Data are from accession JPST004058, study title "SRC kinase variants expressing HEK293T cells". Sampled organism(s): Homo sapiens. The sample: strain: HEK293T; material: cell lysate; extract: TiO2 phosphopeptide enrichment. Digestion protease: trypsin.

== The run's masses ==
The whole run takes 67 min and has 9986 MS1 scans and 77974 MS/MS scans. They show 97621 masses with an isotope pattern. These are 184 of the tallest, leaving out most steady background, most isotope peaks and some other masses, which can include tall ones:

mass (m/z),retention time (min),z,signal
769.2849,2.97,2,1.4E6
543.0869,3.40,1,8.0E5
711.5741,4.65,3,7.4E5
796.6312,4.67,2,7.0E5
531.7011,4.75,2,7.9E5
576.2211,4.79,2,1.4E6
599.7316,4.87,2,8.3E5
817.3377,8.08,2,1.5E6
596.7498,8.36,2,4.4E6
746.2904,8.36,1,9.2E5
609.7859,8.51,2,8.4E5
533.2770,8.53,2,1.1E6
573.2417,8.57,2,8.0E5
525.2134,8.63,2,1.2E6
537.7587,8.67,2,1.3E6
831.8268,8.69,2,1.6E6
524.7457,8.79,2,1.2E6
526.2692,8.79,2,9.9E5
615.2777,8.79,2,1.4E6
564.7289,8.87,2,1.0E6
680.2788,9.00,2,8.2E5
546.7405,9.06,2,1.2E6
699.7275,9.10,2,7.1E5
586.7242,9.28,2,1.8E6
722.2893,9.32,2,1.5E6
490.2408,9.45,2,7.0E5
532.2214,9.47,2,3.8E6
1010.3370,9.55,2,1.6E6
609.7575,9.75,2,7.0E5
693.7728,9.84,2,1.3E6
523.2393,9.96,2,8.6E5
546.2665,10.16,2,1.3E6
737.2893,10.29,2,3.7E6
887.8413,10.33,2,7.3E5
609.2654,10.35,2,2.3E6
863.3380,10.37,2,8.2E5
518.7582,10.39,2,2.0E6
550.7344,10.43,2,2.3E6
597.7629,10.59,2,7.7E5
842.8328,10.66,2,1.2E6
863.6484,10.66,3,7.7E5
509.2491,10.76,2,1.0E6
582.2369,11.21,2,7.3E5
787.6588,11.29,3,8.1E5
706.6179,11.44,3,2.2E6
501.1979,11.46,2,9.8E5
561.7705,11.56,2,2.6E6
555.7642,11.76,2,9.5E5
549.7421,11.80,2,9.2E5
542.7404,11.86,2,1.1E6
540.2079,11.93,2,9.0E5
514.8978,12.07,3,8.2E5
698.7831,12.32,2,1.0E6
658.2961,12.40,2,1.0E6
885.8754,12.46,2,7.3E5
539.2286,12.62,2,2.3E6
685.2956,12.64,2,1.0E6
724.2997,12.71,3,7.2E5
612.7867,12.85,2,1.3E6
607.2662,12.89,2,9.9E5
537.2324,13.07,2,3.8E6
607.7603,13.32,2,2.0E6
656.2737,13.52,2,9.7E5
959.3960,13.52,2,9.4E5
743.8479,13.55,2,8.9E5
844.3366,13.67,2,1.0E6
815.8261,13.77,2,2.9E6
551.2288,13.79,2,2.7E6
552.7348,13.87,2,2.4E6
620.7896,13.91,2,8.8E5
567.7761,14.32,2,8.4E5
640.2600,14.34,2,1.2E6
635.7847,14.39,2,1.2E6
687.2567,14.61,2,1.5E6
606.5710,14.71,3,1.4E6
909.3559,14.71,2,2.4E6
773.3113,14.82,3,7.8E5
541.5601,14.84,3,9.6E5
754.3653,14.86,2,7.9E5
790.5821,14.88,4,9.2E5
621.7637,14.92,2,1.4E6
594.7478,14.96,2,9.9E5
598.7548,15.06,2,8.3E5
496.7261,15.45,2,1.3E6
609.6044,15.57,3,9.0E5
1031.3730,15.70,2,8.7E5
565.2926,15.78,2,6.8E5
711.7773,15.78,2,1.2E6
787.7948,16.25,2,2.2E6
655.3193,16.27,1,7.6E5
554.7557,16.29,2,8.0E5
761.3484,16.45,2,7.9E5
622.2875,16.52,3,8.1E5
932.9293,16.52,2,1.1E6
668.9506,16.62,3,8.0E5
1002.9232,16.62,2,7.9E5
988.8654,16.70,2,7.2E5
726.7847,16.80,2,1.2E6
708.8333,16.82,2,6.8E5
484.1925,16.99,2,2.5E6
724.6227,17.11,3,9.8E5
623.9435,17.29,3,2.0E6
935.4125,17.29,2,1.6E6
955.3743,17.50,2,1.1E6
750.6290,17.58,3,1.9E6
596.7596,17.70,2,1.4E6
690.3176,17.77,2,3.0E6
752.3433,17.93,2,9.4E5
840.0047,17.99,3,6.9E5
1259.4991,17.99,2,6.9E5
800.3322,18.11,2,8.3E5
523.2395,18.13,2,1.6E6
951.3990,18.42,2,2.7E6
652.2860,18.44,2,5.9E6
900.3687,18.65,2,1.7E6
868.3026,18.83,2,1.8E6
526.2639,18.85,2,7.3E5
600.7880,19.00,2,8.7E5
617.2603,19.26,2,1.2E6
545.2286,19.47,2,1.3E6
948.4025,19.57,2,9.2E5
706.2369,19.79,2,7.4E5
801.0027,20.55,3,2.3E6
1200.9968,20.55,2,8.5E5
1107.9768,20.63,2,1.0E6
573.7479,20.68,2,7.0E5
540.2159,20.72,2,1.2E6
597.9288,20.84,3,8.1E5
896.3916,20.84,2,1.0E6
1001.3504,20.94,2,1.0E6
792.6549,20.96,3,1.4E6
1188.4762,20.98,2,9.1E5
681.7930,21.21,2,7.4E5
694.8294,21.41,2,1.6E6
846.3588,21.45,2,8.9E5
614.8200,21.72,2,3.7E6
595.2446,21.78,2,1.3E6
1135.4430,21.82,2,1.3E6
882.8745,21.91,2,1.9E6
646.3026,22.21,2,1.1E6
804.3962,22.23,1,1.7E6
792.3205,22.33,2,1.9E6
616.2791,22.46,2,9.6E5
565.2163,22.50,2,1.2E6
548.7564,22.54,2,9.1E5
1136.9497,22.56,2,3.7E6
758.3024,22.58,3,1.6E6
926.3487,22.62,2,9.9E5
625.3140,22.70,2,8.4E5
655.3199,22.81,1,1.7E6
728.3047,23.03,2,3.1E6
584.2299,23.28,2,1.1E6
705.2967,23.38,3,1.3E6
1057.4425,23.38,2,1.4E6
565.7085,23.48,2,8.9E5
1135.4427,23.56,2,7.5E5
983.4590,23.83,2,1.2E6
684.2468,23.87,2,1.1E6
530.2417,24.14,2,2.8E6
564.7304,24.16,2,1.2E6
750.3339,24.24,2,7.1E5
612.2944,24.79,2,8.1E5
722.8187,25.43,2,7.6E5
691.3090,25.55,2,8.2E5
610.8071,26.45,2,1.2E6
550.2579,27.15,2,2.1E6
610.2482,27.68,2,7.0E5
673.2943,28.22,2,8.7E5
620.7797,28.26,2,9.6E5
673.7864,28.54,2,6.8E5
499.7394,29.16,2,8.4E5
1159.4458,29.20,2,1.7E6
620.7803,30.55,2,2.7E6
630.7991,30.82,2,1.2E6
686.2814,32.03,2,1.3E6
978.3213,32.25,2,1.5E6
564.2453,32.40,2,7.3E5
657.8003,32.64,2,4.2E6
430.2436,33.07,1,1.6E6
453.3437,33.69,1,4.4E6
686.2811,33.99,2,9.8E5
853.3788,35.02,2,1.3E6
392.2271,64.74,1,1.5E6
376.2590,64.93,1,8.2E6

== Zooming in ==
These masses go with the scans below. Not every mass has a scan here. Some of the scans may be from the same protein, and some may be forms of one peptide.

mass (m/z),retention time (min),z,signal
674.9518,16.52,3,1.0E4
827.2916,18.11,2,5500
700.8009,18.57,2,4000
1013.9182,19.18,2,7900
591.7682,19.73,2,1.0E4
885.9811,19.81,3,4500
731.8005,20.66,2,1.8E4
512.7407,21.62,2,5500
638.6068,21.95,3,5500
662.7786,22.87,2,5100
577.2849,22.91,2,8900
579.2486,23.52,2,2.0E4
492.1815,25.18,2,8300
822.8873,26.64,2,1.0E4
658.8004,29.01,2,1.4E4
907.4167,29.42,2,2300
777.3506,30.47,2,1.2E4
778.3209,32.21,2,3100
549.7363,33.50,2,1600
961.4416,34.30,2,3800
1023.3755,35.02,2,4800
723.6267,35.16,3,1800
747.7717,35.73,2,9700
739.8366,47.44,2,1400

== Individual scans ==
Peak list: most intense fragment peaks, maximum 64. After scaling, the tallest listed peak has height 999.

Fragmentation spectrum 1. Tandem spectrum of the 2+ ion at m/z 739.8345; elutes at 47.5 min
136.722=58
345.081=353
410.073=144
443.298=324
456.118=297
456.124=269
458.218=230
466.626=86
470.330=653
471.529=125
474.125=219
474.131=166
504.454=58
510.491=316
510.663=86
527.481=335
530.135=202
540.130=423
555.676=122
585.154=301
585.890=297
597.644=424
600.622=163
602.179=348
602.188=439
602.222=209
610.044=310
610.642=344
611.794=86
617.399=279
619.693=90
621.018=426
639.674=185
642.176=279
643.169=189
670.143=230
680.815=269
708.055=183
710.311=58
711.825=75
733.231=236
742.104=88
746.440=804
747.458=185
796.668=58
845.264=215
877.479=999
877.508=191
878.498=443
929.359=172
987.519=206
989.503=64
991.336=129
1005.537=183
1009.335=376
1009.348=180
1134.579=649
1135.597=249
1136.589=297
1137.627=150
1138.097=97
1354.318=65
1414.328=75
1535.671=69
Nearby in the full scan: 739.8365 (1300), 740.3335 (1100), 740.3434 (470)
Peaks accounted for: 345.08 (b2), 456.12 (b3-18), 470.33 (y4), 474.13 (b3), 585.15 (b4-17), 602.19 (b4), 617.40 (y5), 733.23 (b5), 746.44 (y6), 877.48 (y7), 987.52 (y8-18), 1005.54 (y8), 1009.34 (b7), 1134.58 (y9)
Sequence: TY(ph)EQMEFPLLK
Estimated probability: 99%
Lower-ranked matches: -

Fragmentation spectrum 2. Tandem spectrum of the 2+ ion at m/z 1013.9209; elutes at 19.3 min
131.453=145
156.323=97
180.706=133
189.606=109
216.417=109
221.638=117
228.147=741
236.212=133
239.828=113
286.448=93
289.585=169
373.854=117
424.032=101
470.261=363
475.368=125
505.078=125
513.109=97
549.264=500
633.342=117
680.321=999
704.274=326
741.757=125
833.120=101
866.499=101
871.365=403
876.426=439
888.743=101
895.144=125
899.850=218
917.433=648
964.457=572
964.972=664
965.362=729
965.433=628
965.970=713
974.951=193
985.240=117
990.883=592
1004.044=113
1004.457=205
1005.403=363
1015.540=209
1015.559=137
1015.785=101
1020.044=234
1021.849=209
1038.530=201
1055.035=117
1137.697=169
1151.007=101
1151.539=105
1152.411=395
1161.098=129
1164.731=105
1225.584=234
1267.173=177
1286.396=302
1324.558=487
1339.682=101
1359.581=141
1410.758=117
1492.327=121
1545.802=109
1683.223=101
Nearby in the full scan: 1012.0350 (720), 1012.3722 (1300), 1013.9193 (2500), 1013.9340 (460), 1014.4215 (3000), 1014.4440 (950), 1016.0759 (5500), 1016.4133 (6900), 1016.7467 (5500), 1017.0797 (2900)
Peaks accounted for: 228.15 (b2), 549.26 (y5), 704.27 (b6), 1005.40 (precursor-17^2), 1152.41 (b10), 1225.58 (y13-98)
Sequence: RAS(ph)PPDPS(ph)PSPSAASASER
Estimated probability: 45%
Lower-ranked matches: RAS(ph)PPDPSPS(ph)PSAASASER, probability 15%; other, probability 40%

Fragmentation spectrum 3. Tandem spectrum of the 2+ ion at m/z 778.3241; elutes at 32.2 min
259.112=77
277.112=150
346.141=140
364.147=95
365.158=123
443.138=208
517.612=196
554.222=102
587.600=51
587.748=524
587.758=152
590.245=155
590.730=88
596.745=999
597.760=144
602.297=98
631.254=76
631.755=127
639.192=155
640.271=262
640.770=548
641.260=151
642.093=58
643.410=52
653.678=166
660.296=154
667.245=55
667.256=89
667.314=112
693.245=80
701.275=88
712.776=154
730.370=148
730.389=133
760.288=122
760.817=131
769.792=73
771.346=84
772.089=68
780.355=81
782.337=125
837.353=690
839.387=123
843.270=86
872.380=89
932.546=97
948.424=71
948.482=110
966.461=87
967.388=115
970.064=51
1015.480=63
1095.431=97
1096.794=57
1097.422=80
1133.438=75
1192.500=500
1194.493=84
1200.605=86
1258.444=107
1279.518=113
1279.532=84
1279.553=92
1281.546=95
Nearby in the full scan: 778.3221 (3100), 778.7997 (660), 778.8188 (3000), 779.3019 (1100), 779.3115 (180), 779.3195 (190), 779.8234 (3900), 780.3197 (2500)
Peaks accounted for: 259.11 (b2-18), 346.14 (b3-18), 364.15 (b3), 587.75 (y9-18^2), 590.25 (b5), 596.75 (y9^2), 631.25 (y10-18^2), 631.76 (y10-17^2), 640.27 (y10^2), 667.25 (y4), 701.28 (b6-18), 837.35 (y6), 1095.43 (y8), 1192.50 (y9), 1279.52 (y10)
Sequence: EFSPEEGLY(ph)YNK
Estimated probability: 50%
Lower-ranked matches: EFSPEEGLYY(ph)NK, probability 45%

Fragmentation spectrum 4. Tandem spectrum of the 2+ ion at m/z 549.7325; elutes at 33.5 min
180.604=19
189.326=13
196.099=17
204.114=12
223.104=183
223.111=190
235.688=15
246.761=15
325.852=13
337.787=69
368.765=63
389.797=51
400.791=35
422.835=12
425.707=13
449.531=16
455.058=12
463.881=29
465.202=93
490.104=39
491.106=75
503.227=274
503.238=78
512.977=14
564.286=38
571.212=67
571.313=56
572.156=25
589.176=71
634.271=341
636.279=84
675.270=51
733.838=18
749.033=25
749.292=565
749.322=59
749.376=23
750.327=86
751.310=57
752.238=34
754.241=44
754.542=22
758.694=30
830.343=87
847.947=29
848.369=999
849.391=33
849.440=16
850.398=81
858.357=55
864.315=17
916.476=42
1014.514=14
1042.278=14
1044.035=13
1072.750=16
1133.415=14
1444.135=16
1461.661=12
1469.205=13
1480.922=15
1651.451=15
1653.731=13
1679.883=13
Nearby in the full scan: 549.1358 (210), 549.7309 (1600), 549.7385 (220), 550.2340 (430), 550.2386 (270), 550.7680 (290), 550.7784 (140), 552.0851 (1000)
Peaks accounted for: 223.11 (a2), 465.20 (b4), 490.10 (internal-DMY(ph)), 503.23 (y3), 589.18 (internal-VDMY(ph)), 634.27 (y4), 749.29 (y5), 848.37 (y6)
Sequence: SYVDMY(ph)LK
Estimated probability: 99%
Lower-ranked matches: -

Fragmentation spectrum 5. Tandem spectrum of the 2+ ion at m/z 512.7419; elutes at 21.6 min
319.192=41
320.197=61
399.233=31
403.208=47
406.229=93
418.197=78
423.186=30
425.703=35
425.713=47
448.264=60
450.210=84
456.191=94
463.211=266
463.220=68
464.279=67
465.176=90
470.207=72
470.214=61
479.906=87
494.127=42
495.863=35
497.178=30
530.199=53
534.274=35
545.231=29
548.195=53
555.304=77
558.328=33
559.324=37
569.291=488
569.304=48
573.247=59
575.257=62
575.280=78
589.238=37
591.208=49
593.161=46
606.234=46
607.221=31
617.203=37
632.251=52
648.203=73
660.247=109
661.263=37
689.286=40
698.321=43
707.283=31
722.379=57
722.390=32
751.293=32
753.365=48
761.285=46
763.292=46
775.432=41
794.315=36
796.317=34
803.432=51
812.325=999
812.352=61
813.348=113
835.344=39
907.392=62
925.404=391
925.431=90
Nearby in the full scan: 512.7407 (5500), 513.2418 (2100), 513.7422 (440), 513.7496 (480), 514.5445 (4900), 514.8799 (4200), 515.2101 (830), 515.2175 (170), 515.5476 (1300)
Peaks accounted for: 319.19 (y3), 406.23 (y4), 423.19 (internal-YSAT), 456.19 (b3), 463.21 (y7^2), 569.29 (y5), 794.32 (y6-18), 812.33 (y6), 907.39 (y7-18), 925.40 (y7)
Sequence: VLY(ph)YSATK
Estimated probability: 99%
Lower-ranked matches: -

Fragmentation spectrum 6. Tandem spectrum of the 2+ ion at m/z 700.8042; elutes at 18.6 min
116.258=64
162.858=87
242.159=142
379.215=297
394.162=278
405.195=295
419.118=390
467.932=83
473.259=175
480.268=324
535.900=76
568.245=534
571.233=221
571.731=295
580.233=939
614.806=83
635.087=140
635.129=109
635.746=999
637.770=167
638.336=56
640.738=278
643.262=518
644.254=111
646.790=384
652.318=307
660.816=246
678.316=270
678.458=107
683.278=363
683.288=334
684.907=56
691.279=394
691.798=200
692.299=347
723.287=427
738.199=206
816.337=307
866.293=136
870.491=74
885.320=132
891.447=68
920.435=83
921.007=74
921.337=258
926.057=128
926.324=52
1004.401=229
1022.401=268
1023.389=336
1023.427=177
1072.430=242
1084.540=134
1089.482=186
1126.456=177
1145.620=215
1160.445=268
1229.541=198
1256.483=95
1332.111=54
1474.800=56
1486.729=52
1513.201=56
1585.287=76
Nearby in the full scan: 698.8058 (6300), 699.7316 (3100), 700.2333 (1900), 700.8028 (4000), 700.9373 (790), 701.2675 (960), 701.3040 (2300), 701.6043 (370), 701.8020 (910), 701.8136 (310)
Peaks accounted for: 379.22 (b3), 405.20 (y3), 571.23 (y8-18^2), 571.73 (y8-18^2 M+1), 580.23 (y8^2), 635.75 (y9-17^2), 644.25 (y9^2), 678.32 (y5), 691.80 (precursor-18^2), 692.30 (precursor-17^2), 723.29 (b5), 921.34 (y6), 1022.40 (y7)
Sequence: LQHTY(ph)LC(cam)EEK
Estimated probability: 99%
Lower-ranked matches: -

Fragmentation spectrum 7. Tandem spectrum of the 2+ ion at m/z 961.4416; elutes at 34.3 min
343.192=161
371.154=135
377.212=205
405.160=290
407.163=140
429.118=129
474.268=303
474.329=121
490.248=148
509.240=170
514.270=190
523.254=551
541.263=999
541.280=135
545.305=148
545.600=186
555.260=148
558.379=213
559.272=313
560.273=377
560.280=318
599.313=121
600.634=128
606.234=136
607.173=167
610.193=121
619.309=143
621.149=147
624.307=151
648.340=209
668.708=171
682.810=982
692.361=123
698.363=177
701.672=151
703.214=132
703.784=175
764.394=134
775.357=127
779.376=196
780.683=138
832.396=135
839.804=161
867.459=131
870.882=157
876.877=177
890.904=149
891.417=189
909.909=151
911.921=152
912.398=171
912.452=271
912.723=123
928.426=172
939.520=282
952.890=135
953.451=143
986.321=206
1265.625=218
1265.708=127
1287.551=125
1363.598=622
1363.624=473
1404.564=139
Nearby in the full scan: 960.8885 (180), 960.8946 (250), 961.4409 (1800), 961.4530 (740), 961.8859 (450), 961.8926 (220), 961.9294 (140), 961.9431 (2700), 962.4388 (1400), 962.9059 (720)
Peaks accounted for: 474.27 (y4), 541.26 (b6-18), 545.31 (y5), 559.27 (b6), 775.36 (y14^2), 912.45 (precursor-98^2), 939.52 (y9), 1265.63 (y12-98), 1363.60 (y12)
Sequence: AATESVPC(cam)S(ph)PSPLAGEIR
Estimated probability: 85%
Lower-ranked matches: AATESVPC(cam)SPS(ph)PLAGEIR, probability 5%

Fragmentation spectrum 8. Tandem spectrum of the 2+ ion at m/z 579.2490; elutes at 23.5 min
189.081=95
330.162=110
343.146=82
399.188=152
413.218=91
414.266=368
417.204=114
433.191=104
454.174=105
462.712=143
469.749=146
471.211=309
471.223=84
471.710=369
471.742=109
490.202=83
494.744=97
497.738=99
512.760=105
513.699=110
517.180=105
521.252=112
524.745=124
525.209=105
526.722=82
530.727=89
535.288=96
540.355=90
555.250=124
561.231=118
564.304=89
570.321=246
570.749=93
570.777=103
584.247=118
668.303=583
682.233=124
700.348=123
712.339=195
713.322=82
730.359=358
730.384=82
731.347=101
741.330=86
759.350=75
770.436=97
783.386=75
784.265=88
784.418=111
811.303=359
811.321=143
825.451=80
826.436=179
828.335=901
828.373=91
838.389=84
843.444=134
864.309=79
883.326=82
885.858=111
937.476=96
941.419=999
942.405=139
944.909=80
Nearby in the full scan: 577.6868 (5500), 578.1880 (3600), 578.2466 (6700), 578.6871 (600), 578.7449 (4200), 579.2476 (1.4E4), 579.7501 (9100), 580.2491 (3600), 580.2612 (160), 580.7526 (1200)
Peaks accounted for: 330.16 (b3), 414.27 (y4), 471.21 (y8^2), 471.71 (y8^2 M+1), 490.20 (b4), 526.72 (y9-18^2), 570.32 (y6-98), 668.30 (y6), 730.36 (y7-98), 811.30 (y7-17), 828.34 (y7), 843.44 (y8-98), 941.42 (y8)
Sequence: SELC(cam)SS(ph)PLGK
Estimated probability: 80%
Lower-ranked matches: SELC(cam)S(ph)SPLGK, probability 10%

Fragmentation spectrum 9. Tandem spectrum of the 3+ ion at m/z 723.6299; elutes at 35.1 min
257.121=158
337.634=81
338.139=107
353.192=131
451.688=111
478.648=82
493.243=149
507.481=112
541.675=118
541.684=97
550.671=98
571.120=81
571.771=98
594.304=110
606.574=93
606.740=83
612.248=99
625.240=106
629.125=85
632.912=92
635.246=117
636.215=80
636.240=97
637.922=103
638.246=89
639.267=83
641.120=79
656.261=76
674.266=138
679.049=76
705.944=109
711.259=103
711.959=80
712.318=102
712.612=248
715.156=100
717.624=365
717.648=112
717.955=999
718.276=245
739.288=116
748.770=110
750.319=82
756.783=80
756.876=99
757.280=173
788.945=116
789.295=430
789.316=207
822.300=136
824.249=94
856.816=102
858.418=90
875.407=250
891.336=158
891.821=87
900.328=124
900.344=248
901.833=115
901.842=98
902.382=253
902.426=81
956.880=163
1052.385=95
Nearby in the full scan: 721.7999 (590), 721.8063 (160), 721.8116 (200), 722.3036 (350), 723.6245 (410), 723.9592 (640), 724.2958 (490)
Peaks accounted for: no assignments
Sequence: unknown

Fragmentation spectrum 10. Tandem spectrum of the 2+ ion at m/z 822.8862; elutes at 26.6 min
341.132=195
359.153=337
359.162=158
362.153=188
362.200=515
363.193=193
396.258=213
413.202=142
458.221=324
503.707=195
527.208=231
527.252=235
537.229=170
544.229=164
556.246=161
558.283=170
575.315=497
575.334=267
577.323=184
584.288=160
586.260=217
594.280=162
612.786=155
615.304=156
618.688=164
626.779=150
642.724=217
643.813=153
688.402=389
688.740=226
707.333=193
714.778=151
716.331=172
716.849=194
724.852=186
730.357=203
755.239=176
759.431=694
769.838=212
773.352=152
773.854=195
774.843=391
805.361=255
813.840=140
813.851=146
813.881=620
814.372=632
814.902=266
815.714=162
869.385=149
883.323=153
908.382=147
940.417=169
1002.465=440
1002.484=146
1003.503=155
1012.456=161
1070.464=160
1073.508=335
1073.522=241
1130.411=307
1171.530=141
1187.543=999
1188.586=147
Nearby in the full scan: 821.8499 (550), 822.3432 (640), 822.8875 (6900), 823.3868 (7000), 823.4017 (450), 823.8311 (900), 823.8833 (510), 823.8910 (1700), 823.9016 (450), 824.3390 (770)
Peaks accounted for: 359.15 (b4), 362.20 (y3), 458.22 (b5), 558.28 (y5-17), 575.32 (y5), 594.28 (y10^2), 643.81 (y11^2), 688.40 (y6), 707.33 (y13-17^2), 759.43 (y7), 773.35 (y14^2), 773.85 (y14^2 M+1), 813.88 (precursor-18^2), 814.37 (precursor-17^2), 1002.47 (y8), 1070.46 (b10), 1073.51 (y9), 1187.54 (y10)
Sequence: VDGSVNAY(ph)AINVSQK
Estimated probability: 99%
Lower-ranked matches: -

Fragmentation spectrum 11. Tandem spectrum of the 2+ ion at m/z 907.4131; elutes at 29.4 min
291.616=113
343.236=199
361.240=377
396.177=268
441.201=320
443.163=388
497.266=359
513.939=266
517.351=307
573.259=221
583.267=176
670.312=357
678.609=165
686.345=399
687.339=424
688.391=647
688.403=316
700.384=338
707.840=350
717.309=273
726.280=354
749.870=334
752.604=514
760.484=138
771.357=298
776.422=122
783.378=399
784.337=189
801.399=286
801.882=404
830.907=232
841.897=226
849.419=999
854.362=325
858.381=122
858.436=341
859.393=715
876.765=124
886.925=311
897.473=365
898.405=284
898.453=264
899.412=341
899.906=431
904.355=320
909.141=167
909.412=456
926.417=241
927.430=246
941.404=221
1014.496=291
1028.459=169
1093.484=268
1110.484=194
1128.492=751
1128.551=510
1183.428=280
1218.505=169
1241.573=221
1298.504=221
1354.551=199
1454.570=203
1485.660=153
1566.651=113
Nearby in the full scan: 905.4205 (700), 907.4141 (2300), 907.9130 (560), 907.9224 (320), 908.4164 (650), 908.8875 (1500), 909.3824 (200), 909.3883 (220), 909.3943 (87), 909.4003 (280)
Peaks accounted for: 343.24 (y3-18), 361.24 (y3), 441.20 (b4-18), 573.26 (b5), 686.35 (b6), 688.40 (y7), 784.34 (b7-17), 801.88 (y16-98^2), 858.44 (precursor-98^2), 898.41 (precursor-18^2), 909.41 (y9-17), 926.42 (y9), 1028.46 (b10-98), 1110.48 (y11-18), 1128.49 (y11), 1183.43 (b11), 1241.57 (y12), 1566.65 (b15)
Sequence: LSEENIDSS(ph)AGNGVLTK
Estimated probability: 60%
Lower-ranked matches: LSEENIDS(ph)SAGNGVLTK, probability 40%

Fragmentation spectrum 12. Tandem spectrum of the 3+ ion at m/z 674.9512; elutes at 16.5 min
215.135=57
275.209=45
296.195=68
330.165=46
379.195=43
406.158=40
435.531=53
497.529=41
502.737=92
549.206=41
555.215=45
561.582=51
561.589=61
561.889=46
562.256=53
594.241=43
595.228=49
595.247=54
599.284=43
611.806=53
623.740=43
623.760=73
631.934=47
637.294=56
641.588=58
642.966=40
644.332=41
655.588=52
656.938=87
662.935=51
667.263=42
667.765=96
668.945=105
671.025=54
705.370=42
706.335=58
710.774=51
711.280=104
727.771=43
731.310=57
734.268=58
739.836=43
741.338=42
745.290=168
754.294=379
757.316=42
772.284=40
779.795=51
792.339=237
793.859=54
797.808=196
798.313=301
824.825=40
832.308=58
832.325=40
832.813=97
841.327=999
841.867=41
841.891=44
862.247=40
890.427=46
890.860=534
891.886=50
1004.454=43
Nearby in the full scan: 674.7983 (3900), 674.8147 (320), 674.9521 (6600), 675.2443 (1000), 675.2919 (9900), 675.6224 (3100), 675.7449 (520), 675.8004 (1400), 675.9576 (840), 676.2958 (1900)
Peaks accounted for: 215.14 (a2), 275.21 (y2), 502.74 (y9-98^2), 594.24 (y17^3), 595.23 (y10^2), 623.74 (y11^2), 631.93 (y18^3), 667.26 (y12^2), 668.95 (precursor-18^3), 705.37 (y6), 710.77 (y13^2), 745.29 (y14-18^2), 754.29 (y14^2), 792.34 (y16-98^2), 797.81 (y15^2), 798.31 (y15^2 M+1), 832.33 (y16-18^2), 832.81 (y16-17^2), 841.33 (y16^2), 841.87 (y17-98^2), 890.86 (y17^2), 1004.45 (y9-98)
Sequence: ELVSSSSSGSDS(ph)DSEVDKK
Estimated probability: 55%
Lower-ranked matches: ELVSSSSSGS(ph)DSDSEVDKK, probability 20%; ELVSSSSSGSDSDS(ph)EVDKK, probability 15%; ELVSSSSS(ph)GSDSDSEVDKK, probability 5%

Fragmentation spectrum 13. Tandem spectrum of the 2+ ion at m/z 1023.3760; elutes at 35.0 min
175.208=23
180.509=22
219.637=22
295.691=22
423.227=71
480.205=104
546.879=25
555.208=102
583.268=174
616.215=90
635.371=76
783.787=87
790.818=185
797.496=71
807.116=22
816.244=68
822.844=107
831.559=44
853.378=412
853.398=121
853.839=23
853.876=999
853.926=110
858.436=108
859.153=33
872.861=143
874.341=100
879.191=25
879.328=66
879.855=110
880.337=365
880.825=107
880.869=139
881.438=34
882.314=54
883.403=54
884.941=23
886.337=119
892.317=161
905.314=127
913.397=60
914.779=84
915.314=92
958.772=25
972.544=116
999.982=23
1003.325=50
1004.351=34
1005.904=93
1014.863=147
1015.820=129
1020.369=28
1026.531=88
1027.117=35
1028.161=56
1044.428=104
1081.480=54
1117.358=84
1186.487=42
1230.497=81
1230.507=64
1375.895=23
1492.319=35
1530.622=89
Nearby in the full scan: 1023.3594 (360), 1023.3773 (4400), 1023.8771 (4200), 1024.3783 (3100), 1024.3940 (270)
Peaks accounted for: 555.21 (b6-18), 583.27 (y4), 816.24 (b7), 1014.86 (precursor-17^2), 1044.43 (y8), 1117.36 (b9), 1230.51 (y9)
Sequence: PSSDEGY(ph)WDC(cam)SVC(cam)TFR
Estimated probability: 70%
Lower-ranked matches: PSS(ph)DEGYWDC(cam)SVC(cam)TFR, probability 5%; PS(ph)SDEGYWDC(cam)SVC(cam)TFR, probability 5%; other, probability 20%

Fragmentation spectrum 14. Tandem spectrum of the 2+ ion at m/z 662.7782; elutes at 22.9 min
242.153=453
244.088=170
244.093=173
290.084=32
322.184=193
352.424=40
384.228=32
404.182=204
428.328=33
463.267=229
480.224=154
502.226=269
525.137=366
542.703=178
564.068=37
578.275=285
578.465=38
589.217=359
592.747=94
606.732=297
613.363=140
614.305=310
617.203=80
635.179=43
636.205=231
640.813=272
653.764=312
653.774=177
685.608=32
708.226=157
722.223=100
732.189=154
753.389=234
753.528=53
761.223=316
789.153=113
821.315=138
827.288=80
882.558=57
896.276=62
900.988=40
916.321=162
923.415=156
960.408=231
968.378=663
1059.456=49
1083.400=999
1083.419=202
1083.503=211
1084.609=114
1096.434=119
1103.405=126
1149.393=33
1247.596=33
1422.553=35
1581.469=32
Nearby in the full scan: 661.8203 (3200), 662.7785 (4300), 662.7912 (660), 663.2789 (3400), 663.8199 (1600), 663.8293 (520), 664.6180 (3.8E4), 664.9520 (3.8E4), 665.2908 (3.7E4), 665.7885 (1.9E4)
Peaks accounted for: 242.15 (b2), 578.28 (y6), 653.77 (precursor-18^2), 821.32 (y7), 968.38 (y8), 1083.40 (y9), 1103.41 (b9-18)
Sequence: LQDFY(ph)DSTAGK
Estimated probability: 90%
Lower-ranked matches: -

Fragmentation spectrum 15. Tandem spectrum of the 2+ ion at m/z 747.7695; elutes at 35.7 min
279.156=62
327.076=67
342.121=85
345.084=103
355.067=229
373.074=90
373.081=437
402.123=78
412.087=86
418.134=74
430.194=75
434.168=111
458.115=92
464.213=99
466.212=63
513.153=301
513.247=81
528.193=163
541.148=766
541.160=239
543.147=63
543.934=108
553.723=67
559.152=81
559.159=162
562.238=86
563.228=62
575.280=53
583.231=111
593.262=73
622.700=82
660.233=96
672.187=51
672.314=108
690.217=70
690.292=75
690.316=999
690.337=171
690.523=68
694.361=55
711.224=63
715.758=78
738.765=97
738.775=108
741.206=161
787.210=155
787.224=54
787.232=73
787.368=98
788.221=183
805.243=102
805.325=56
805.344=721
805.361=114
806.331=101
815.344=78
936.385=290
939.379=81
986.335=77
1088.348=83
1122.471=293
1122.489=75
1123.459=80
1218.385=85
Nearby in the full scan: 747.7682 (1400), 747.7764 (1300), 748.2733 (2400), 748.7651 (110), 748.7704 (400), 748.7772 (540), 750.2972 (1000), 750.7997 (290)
Peaks accounted for: 345.08 (a2), 355.07 (b2-18), 373.08 (b2), 541.15 (b3-18), 559.16 (b3), 593.26 (y5), 672.19 (b4-18), 690.32 (y6), 738.77 (precursor-18^2), 805.34 (y7), 936.39 (y8), 1088.35 (b8), 1122.47 (y9)
Sequence: EY(ph)WMDPEGEMK
Estimated probability: 99%
Lower-ranked matches: -

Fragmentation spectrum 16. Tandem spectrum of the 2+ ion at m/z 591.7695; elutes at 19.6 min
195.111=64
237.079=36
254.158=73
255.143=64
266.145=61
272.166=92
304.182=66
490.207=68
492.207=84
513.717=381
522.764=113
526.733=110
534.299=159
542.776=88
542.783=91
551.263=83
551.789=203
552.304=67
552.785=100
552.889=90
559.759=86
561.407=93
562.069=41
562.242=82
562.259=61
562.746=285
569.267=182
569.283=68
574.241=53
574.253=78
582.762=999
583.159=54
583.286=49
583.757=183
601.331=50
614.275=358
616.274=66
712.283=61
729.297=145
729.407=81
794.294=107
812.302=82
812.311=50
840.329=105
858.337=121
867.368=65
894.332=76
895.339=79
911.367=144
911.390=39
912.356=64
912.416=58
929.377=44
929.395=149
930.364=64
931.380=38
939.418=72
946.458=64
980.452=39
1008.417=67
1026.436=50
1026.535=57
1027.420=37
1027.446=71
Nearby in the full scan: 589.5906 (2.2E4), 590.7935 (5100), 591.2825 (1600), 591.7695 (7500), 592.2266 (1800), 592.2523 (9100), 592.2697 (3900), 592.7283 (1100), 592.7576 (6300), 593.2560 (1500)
Peaks accounted for: 254.16 (b2), 255.14 (y2-17), 513.72 (y8^2), 542.78 (precursor-98^2), 551.26 (b5-18), 569.27 (b5), 582.76 (precursor-18^2), 614.28 (y4), 729.30 (y5), 794.29 (b6-18), 812.30 (b6), 840.33 (y6-18), 858.34 (y6), 894.33 (b7-17), 895.34 (b7-17 M+1), 911.37 (b7), 912.36 (y7-17), 929.38 (y7), 1008.42 (b8), 1026.44 (y8)
Sequence: RPAEDY(ph)VPR
Estimated probability: 99%
Lower-ranked matches: -

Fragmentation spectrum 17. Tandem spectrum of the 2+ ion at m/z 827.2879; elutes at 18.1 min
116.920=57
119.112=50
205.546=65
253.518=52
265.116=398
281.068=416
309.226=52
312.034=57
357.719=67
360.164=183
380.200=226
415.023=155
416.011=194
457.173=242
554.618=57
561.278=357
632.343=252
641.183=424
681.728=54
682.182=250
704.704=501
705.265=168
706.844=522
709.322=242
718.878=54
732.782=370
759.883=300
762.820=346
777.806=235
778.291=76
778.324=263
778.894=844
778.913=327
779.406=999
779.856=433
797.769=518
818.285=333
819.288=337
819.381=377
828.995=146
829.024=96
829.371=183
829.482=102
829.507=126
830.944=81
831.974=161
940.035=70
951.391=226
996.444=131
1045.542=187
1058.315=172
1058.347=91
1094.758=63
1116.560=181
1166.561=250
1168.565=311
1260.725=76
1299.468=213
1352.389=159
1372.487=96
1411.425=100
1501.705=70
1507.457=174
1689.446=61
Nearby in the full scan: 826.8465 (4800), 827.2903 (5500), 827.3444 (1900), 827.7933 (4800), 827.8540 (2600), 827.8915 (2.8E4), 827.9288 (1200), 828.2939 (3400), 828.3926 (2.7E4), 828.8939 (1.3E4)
Peaks accounted for: no assignments
Sequence: unassigned

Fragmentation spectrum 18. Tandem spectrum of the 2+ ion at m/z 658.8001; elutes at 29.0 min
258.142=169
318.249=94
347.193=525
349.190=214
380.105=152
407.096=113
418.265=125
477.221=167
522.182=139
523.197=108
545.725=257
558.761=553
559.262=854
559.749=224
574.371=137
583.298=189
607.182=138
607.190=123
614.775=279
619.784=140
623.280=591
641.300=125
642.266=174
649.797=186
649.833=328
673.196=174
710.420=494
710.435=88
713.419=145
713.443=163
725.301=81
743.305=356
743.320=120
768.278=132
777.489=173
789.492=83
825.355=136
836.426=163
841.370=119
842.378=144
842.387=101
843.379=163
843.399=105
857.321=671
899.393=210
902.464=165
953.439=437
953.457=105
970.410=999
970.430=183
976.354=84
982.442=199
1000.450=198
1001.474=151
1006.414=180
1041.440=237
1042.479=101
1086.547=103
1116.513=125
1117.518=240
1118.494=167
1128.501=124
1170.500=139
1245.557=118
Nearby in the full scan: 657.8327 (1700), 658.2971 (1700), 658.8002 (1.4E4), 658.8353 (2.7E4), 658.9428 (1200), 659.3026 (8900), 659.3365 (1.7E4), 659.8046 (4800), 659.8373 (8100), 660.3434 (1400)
Peaks accounted for: 258.14 (y2-18), 347.19 (y3), 477.22 (y7^2), 558.76 (y8^2), 607.18 (b4), 614.78 (y9-17^2), 623.28 (y9^2), 649.80 (precursor-18^2), 710.42 (y6), 857.32 (b6), 953.46 (y7), 970.41 (b7), 1041.44 (b8), 1116.51 (y8), 1170.50 (b9), 1245.56 (y9)
Sequence: AEYY(ph)HLLAEK
Estimated probability: 99%
Lower-ranked matches: -

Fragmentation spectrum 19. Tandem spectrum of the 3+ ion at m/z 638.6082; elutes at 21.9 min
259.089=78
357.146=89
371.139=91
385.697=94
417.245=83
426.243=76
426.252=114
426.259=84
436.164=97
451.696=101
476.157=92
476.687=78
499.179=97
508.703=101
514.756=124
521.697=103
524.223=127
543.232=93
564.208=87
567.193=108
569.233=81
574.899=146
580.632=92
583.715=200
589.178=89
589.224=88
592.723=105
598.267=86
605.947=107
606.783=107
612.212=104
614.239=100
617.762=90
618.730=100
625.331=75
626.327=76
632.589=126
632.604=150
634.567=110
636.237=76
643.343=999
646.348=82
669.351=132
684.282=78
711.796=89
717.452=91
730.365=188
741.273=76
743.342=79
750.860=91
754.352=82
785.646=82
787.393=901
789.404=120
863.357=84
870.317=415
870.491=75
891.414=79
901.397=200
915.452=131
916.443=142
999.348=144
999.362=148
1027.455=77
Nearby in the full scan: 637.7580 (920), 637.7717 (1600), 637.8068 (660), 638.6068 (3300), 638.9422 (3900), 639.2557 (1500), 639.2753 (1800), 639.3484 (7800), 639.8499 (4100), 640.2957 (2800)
Peaks accounted for: 371.14 (b6^2), 417.25 (y3), 426.24 (b4-98), 524.22 (b4), 564.21 (b9^2), 583.72 (b10-18^2), 592.72 (b10^2), 605.95 (precursor-98^3), 606.78 (y11-18^2), 625.33 (y5-18), 632.60 (precursor-18^3), 636.24 (b11^2), 643.34 (y5), 730.37 (y6), 741.27 (b6), 743.34 (y13-18^2), 787.39 (y7), 870.32 (b7), 915.45 (y8), 999.36 (b8)
Sequence: RS(ph)SLC(cam)GEEQGSPEELR
Estimated probability: 60%
Lower-ranked matches: RSS(ph)LC(cam)GEEQGSPEELR, probability 40%

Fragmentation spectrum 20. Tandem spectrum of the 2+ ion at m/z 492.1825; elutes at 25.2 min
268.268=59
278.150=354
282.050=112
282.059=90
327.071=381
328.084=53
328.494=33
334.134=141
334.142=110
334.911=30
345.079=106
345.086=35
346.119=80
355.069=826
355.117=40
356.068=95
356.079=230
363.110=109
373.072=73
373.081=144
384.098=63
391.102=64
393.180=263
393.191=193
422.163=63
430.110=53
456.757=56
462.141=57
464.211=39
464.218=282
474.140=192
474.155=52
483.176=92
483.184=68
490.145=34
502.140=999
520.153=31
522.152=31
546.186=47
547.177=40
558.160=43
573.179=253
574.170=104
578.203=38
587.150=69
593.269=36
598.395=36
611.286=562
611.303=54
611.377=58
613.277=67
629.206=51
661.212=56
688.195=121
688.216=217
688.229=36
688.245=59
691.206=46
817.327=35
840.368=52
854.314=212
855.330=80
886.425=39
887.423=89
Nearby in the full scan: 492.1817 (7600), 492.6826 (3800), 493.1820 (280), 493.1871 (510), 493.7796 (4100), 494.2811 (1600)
Peaks accounted for: 278.15 (y2), 334.14 (internal-FAD), 345.09 (a2), 355.07 (b2-18), 373.08 (b2), 393.18 (y3), 462.14 (internal-Y(ph)FA), 464.22 (y4), 483.18 (precursor-18^2), 502.14 (b3-18), 520.15 (b3), 573.18 (b4-18), 593.27 (y5-18), 611.29 (y5), 688.20 (b5-18), 854.31 (y6)
Sequence: EY(ph)FADMK
Estimated probability: 99%
Lower-ranked matches: -

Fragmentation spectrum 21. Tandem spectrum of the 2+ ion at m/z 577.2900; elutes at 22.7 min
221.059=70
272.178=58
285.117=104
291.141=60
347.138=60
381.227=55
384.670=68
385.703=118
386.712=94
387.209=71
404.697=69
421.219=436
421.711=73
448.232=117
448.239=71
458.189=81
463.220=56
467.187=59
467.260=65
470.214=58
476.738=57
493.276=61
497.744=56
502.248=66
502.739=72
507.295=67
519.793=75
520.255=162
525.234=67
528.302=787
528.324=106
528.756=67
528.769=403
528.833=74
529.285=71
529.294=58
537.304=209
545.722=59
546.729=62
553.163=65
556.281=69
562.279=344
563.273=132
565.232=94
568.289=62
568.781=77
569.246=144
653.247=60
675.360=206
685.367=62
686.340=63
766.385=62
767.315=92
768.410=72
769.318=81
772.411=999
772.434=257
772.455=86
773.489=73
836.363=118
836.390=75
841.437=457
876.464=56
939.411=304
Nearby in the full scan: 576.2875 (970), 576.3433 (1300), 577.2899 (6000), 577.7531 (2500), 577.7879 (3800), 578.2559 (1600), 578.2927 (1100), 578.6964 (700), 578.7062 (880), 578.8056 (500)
Peaks accounted for: 528.30 (precursor-98^2), 568.29 (precursor-18^2), 568.78 (precursor-17^2), 767.32 (b6), 768.41 (b7-98)
Sequence: RLS(ph)SQDVLR
Estimated probability: 45%
Lower-ranked matches: RLSS(ph)QDVLR, probability 45%

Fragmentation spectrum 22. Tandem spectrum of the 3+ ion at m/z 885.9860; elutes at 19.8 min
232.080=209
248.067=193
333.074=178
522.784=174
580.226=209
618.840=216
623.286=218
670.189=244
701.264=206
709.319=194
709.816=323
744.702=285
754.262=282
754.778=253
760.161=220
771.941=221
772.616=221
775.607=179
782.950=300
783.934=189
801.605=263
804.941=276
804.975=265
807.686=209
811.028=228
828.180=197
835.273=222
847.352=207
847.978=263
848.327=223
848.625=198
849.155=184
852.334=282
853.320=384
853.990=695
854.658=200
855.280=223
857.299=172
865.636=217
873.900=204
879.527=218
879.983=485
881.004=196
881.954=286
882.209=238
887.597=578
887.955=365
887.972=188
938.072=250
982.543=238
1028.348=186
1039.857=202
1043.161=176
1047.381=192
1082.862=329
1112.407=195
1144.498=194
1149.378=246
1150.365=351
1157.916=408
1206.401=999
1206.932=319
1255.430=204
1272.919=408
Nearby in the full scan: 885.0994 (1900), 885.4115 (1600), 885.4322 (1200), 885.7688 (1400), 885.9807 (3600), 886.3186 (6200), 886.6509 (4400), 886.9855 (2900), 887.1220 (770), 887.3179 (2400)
Peaks accounted for: 853.32 (precursor-98^3), 879.98 (precursor-18^3), 1082.86 (y17^2), 1149.38 (b18^2), 1206.40 (y19^2), 1255.43 (b20^2)
Sequence: IMSC(cam)S(ph)PDTQC(cam)SRDHS(ph)MEDPDK
Estimated probability: 20%
Lower-ranked matches: IMSC(cam)SPDTQC(cam)S(ph)RDHS(ph)MEDPDK, probability 10%; IMSC(cam)S(ph)PDTQC(cam)S(ph)RDHSMEDPDK, probability 10%; IMSC(cam)S(ph)PDT(ph)QC(cam)SRDHSMEDPDK, probability 5%; other, probability 55%

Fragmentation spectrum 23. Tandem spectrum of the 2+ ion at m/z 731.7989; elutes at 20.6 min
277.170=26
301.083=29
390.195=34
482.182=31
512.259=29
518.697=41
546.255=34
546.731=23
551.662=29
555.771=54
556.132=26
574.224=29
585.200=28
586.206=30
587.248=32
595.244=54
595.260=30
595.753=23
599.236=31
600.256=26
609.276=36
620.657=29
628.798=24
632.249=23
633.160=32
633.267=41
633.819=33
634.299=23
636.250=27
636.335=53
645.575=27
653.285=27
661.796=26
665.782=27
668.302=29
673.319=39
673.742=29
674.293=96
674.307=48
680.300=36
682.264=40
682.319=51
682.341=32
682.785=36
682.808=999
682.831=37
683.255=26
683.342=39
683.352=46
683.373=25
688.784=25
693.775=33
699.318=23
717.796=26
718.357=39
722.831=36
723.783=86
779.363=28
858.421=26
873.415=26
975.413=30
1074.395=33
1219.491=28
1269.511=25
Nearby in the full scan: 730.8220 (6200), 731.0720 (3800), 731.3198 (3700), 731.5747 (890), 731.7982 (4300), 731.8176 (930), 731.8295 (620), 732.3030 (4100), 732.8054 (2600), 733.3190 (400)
Peaks accounted for: 390.20 (y3), 609.28 (b6), 682.81 (precursor-98^2), 975.41 (b10-98)
Sequence: TS(ph)GGLLS(ph)EAPNEK
Estimated probability: 30%
Lower-ranked matches: T(ph)SGGLLS(ph)EAPNEK, probability 30%; other, probability 40%

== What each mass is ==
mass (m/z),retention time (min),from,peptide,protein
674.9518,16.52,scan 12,ELVSSSSSGSDS(ph)DSEVDKK (site uncertain),SUB1
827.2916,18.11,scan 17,not assigned,-
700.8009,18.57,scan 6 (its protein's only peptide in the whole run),LQHTY(ph)LC(cam)EEK,MIS18BP1 (rests on one peptide)
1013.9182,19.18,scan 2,RAS(ph)PPDPS(ph)PSPSAASASER (only a guess),"ICE1, if the peptide is right"
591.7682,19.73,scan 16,RPAEDY(ph)VPR,TCEAL3 (or a close relative)
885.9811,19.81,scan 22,IMSC(cam)S(ph)PDTQC(cam)SRDHS(ph)MEDPDK (only a guess),"UBE2O, if the peptide is right"
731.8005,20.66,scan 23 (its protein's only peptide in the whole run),TS(ph)GGLLS(ph)EAPNEK (only a guess),"NOP53, if the peptide is right (rests on one peptide)"
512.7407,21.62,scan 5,VLY(ph)YSATK,DNMT1
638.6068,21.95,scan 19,RS(ph)SLC(cam)GEEQGSPEELR (site uncertain),KIF7
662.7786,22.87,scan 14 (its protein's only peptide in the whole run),LQDFY(ph)DSTAGK,HDDC2 (rests on one peptide)
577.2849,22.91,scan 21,RLS(ph)SQDVLR (site uncertain),KAT6A
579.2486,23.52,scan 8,SELC(cam)SS(ph)PLGK (site uncertain),ICE1
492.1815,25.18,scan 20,EY(ph)FADMK,TOP2A
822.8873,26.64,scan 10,VDGSVNAY(ph)AINVSQK,SNRNP27
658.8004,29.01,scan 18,AEYY(ph)HLLAEK,EP300
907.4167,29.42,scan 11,LSEENIDSS(ph)AGNGVLTK (site uncertain),RELCH
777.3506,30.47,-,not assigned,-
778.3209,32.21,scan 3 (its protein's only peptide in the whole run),EFSPEEGLY(ph)YNK (site uncertain),EDRF1 (rests on one peptide)
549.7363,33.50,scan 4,SYVDMY(ph)LK,TOP2A
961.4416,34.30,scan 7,AATESVPC(cam)S(ph)PSPLAGEIR (site uncertain),C19orf47
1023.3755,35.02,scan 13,PSSDEGY(ph)WDC(cam)SVC(cam)TFR (uncertain),"YAF2, if the peptide is right"
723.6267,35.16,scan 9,not assigned,-
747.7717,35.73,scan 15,EY(ph)WMDPEGEMK,SUB1
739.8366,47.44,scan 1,TY(ph)EQMEFPLLK,ADNP

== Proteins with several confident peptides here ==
- Scans 4 and 20: 2 peptides of DNA topoisomerase 2-alpha (TOP2A, P11388). These scans cover residues 269-276 and 626-632 of its 1531 residues.
- Scans 12 and 15: 2 peptides of Activated RNA polymerase II transcriptional coactivator p15 (SUB1, P53999). These scans cover residues 6-24 and 87-97 of its 127 residues.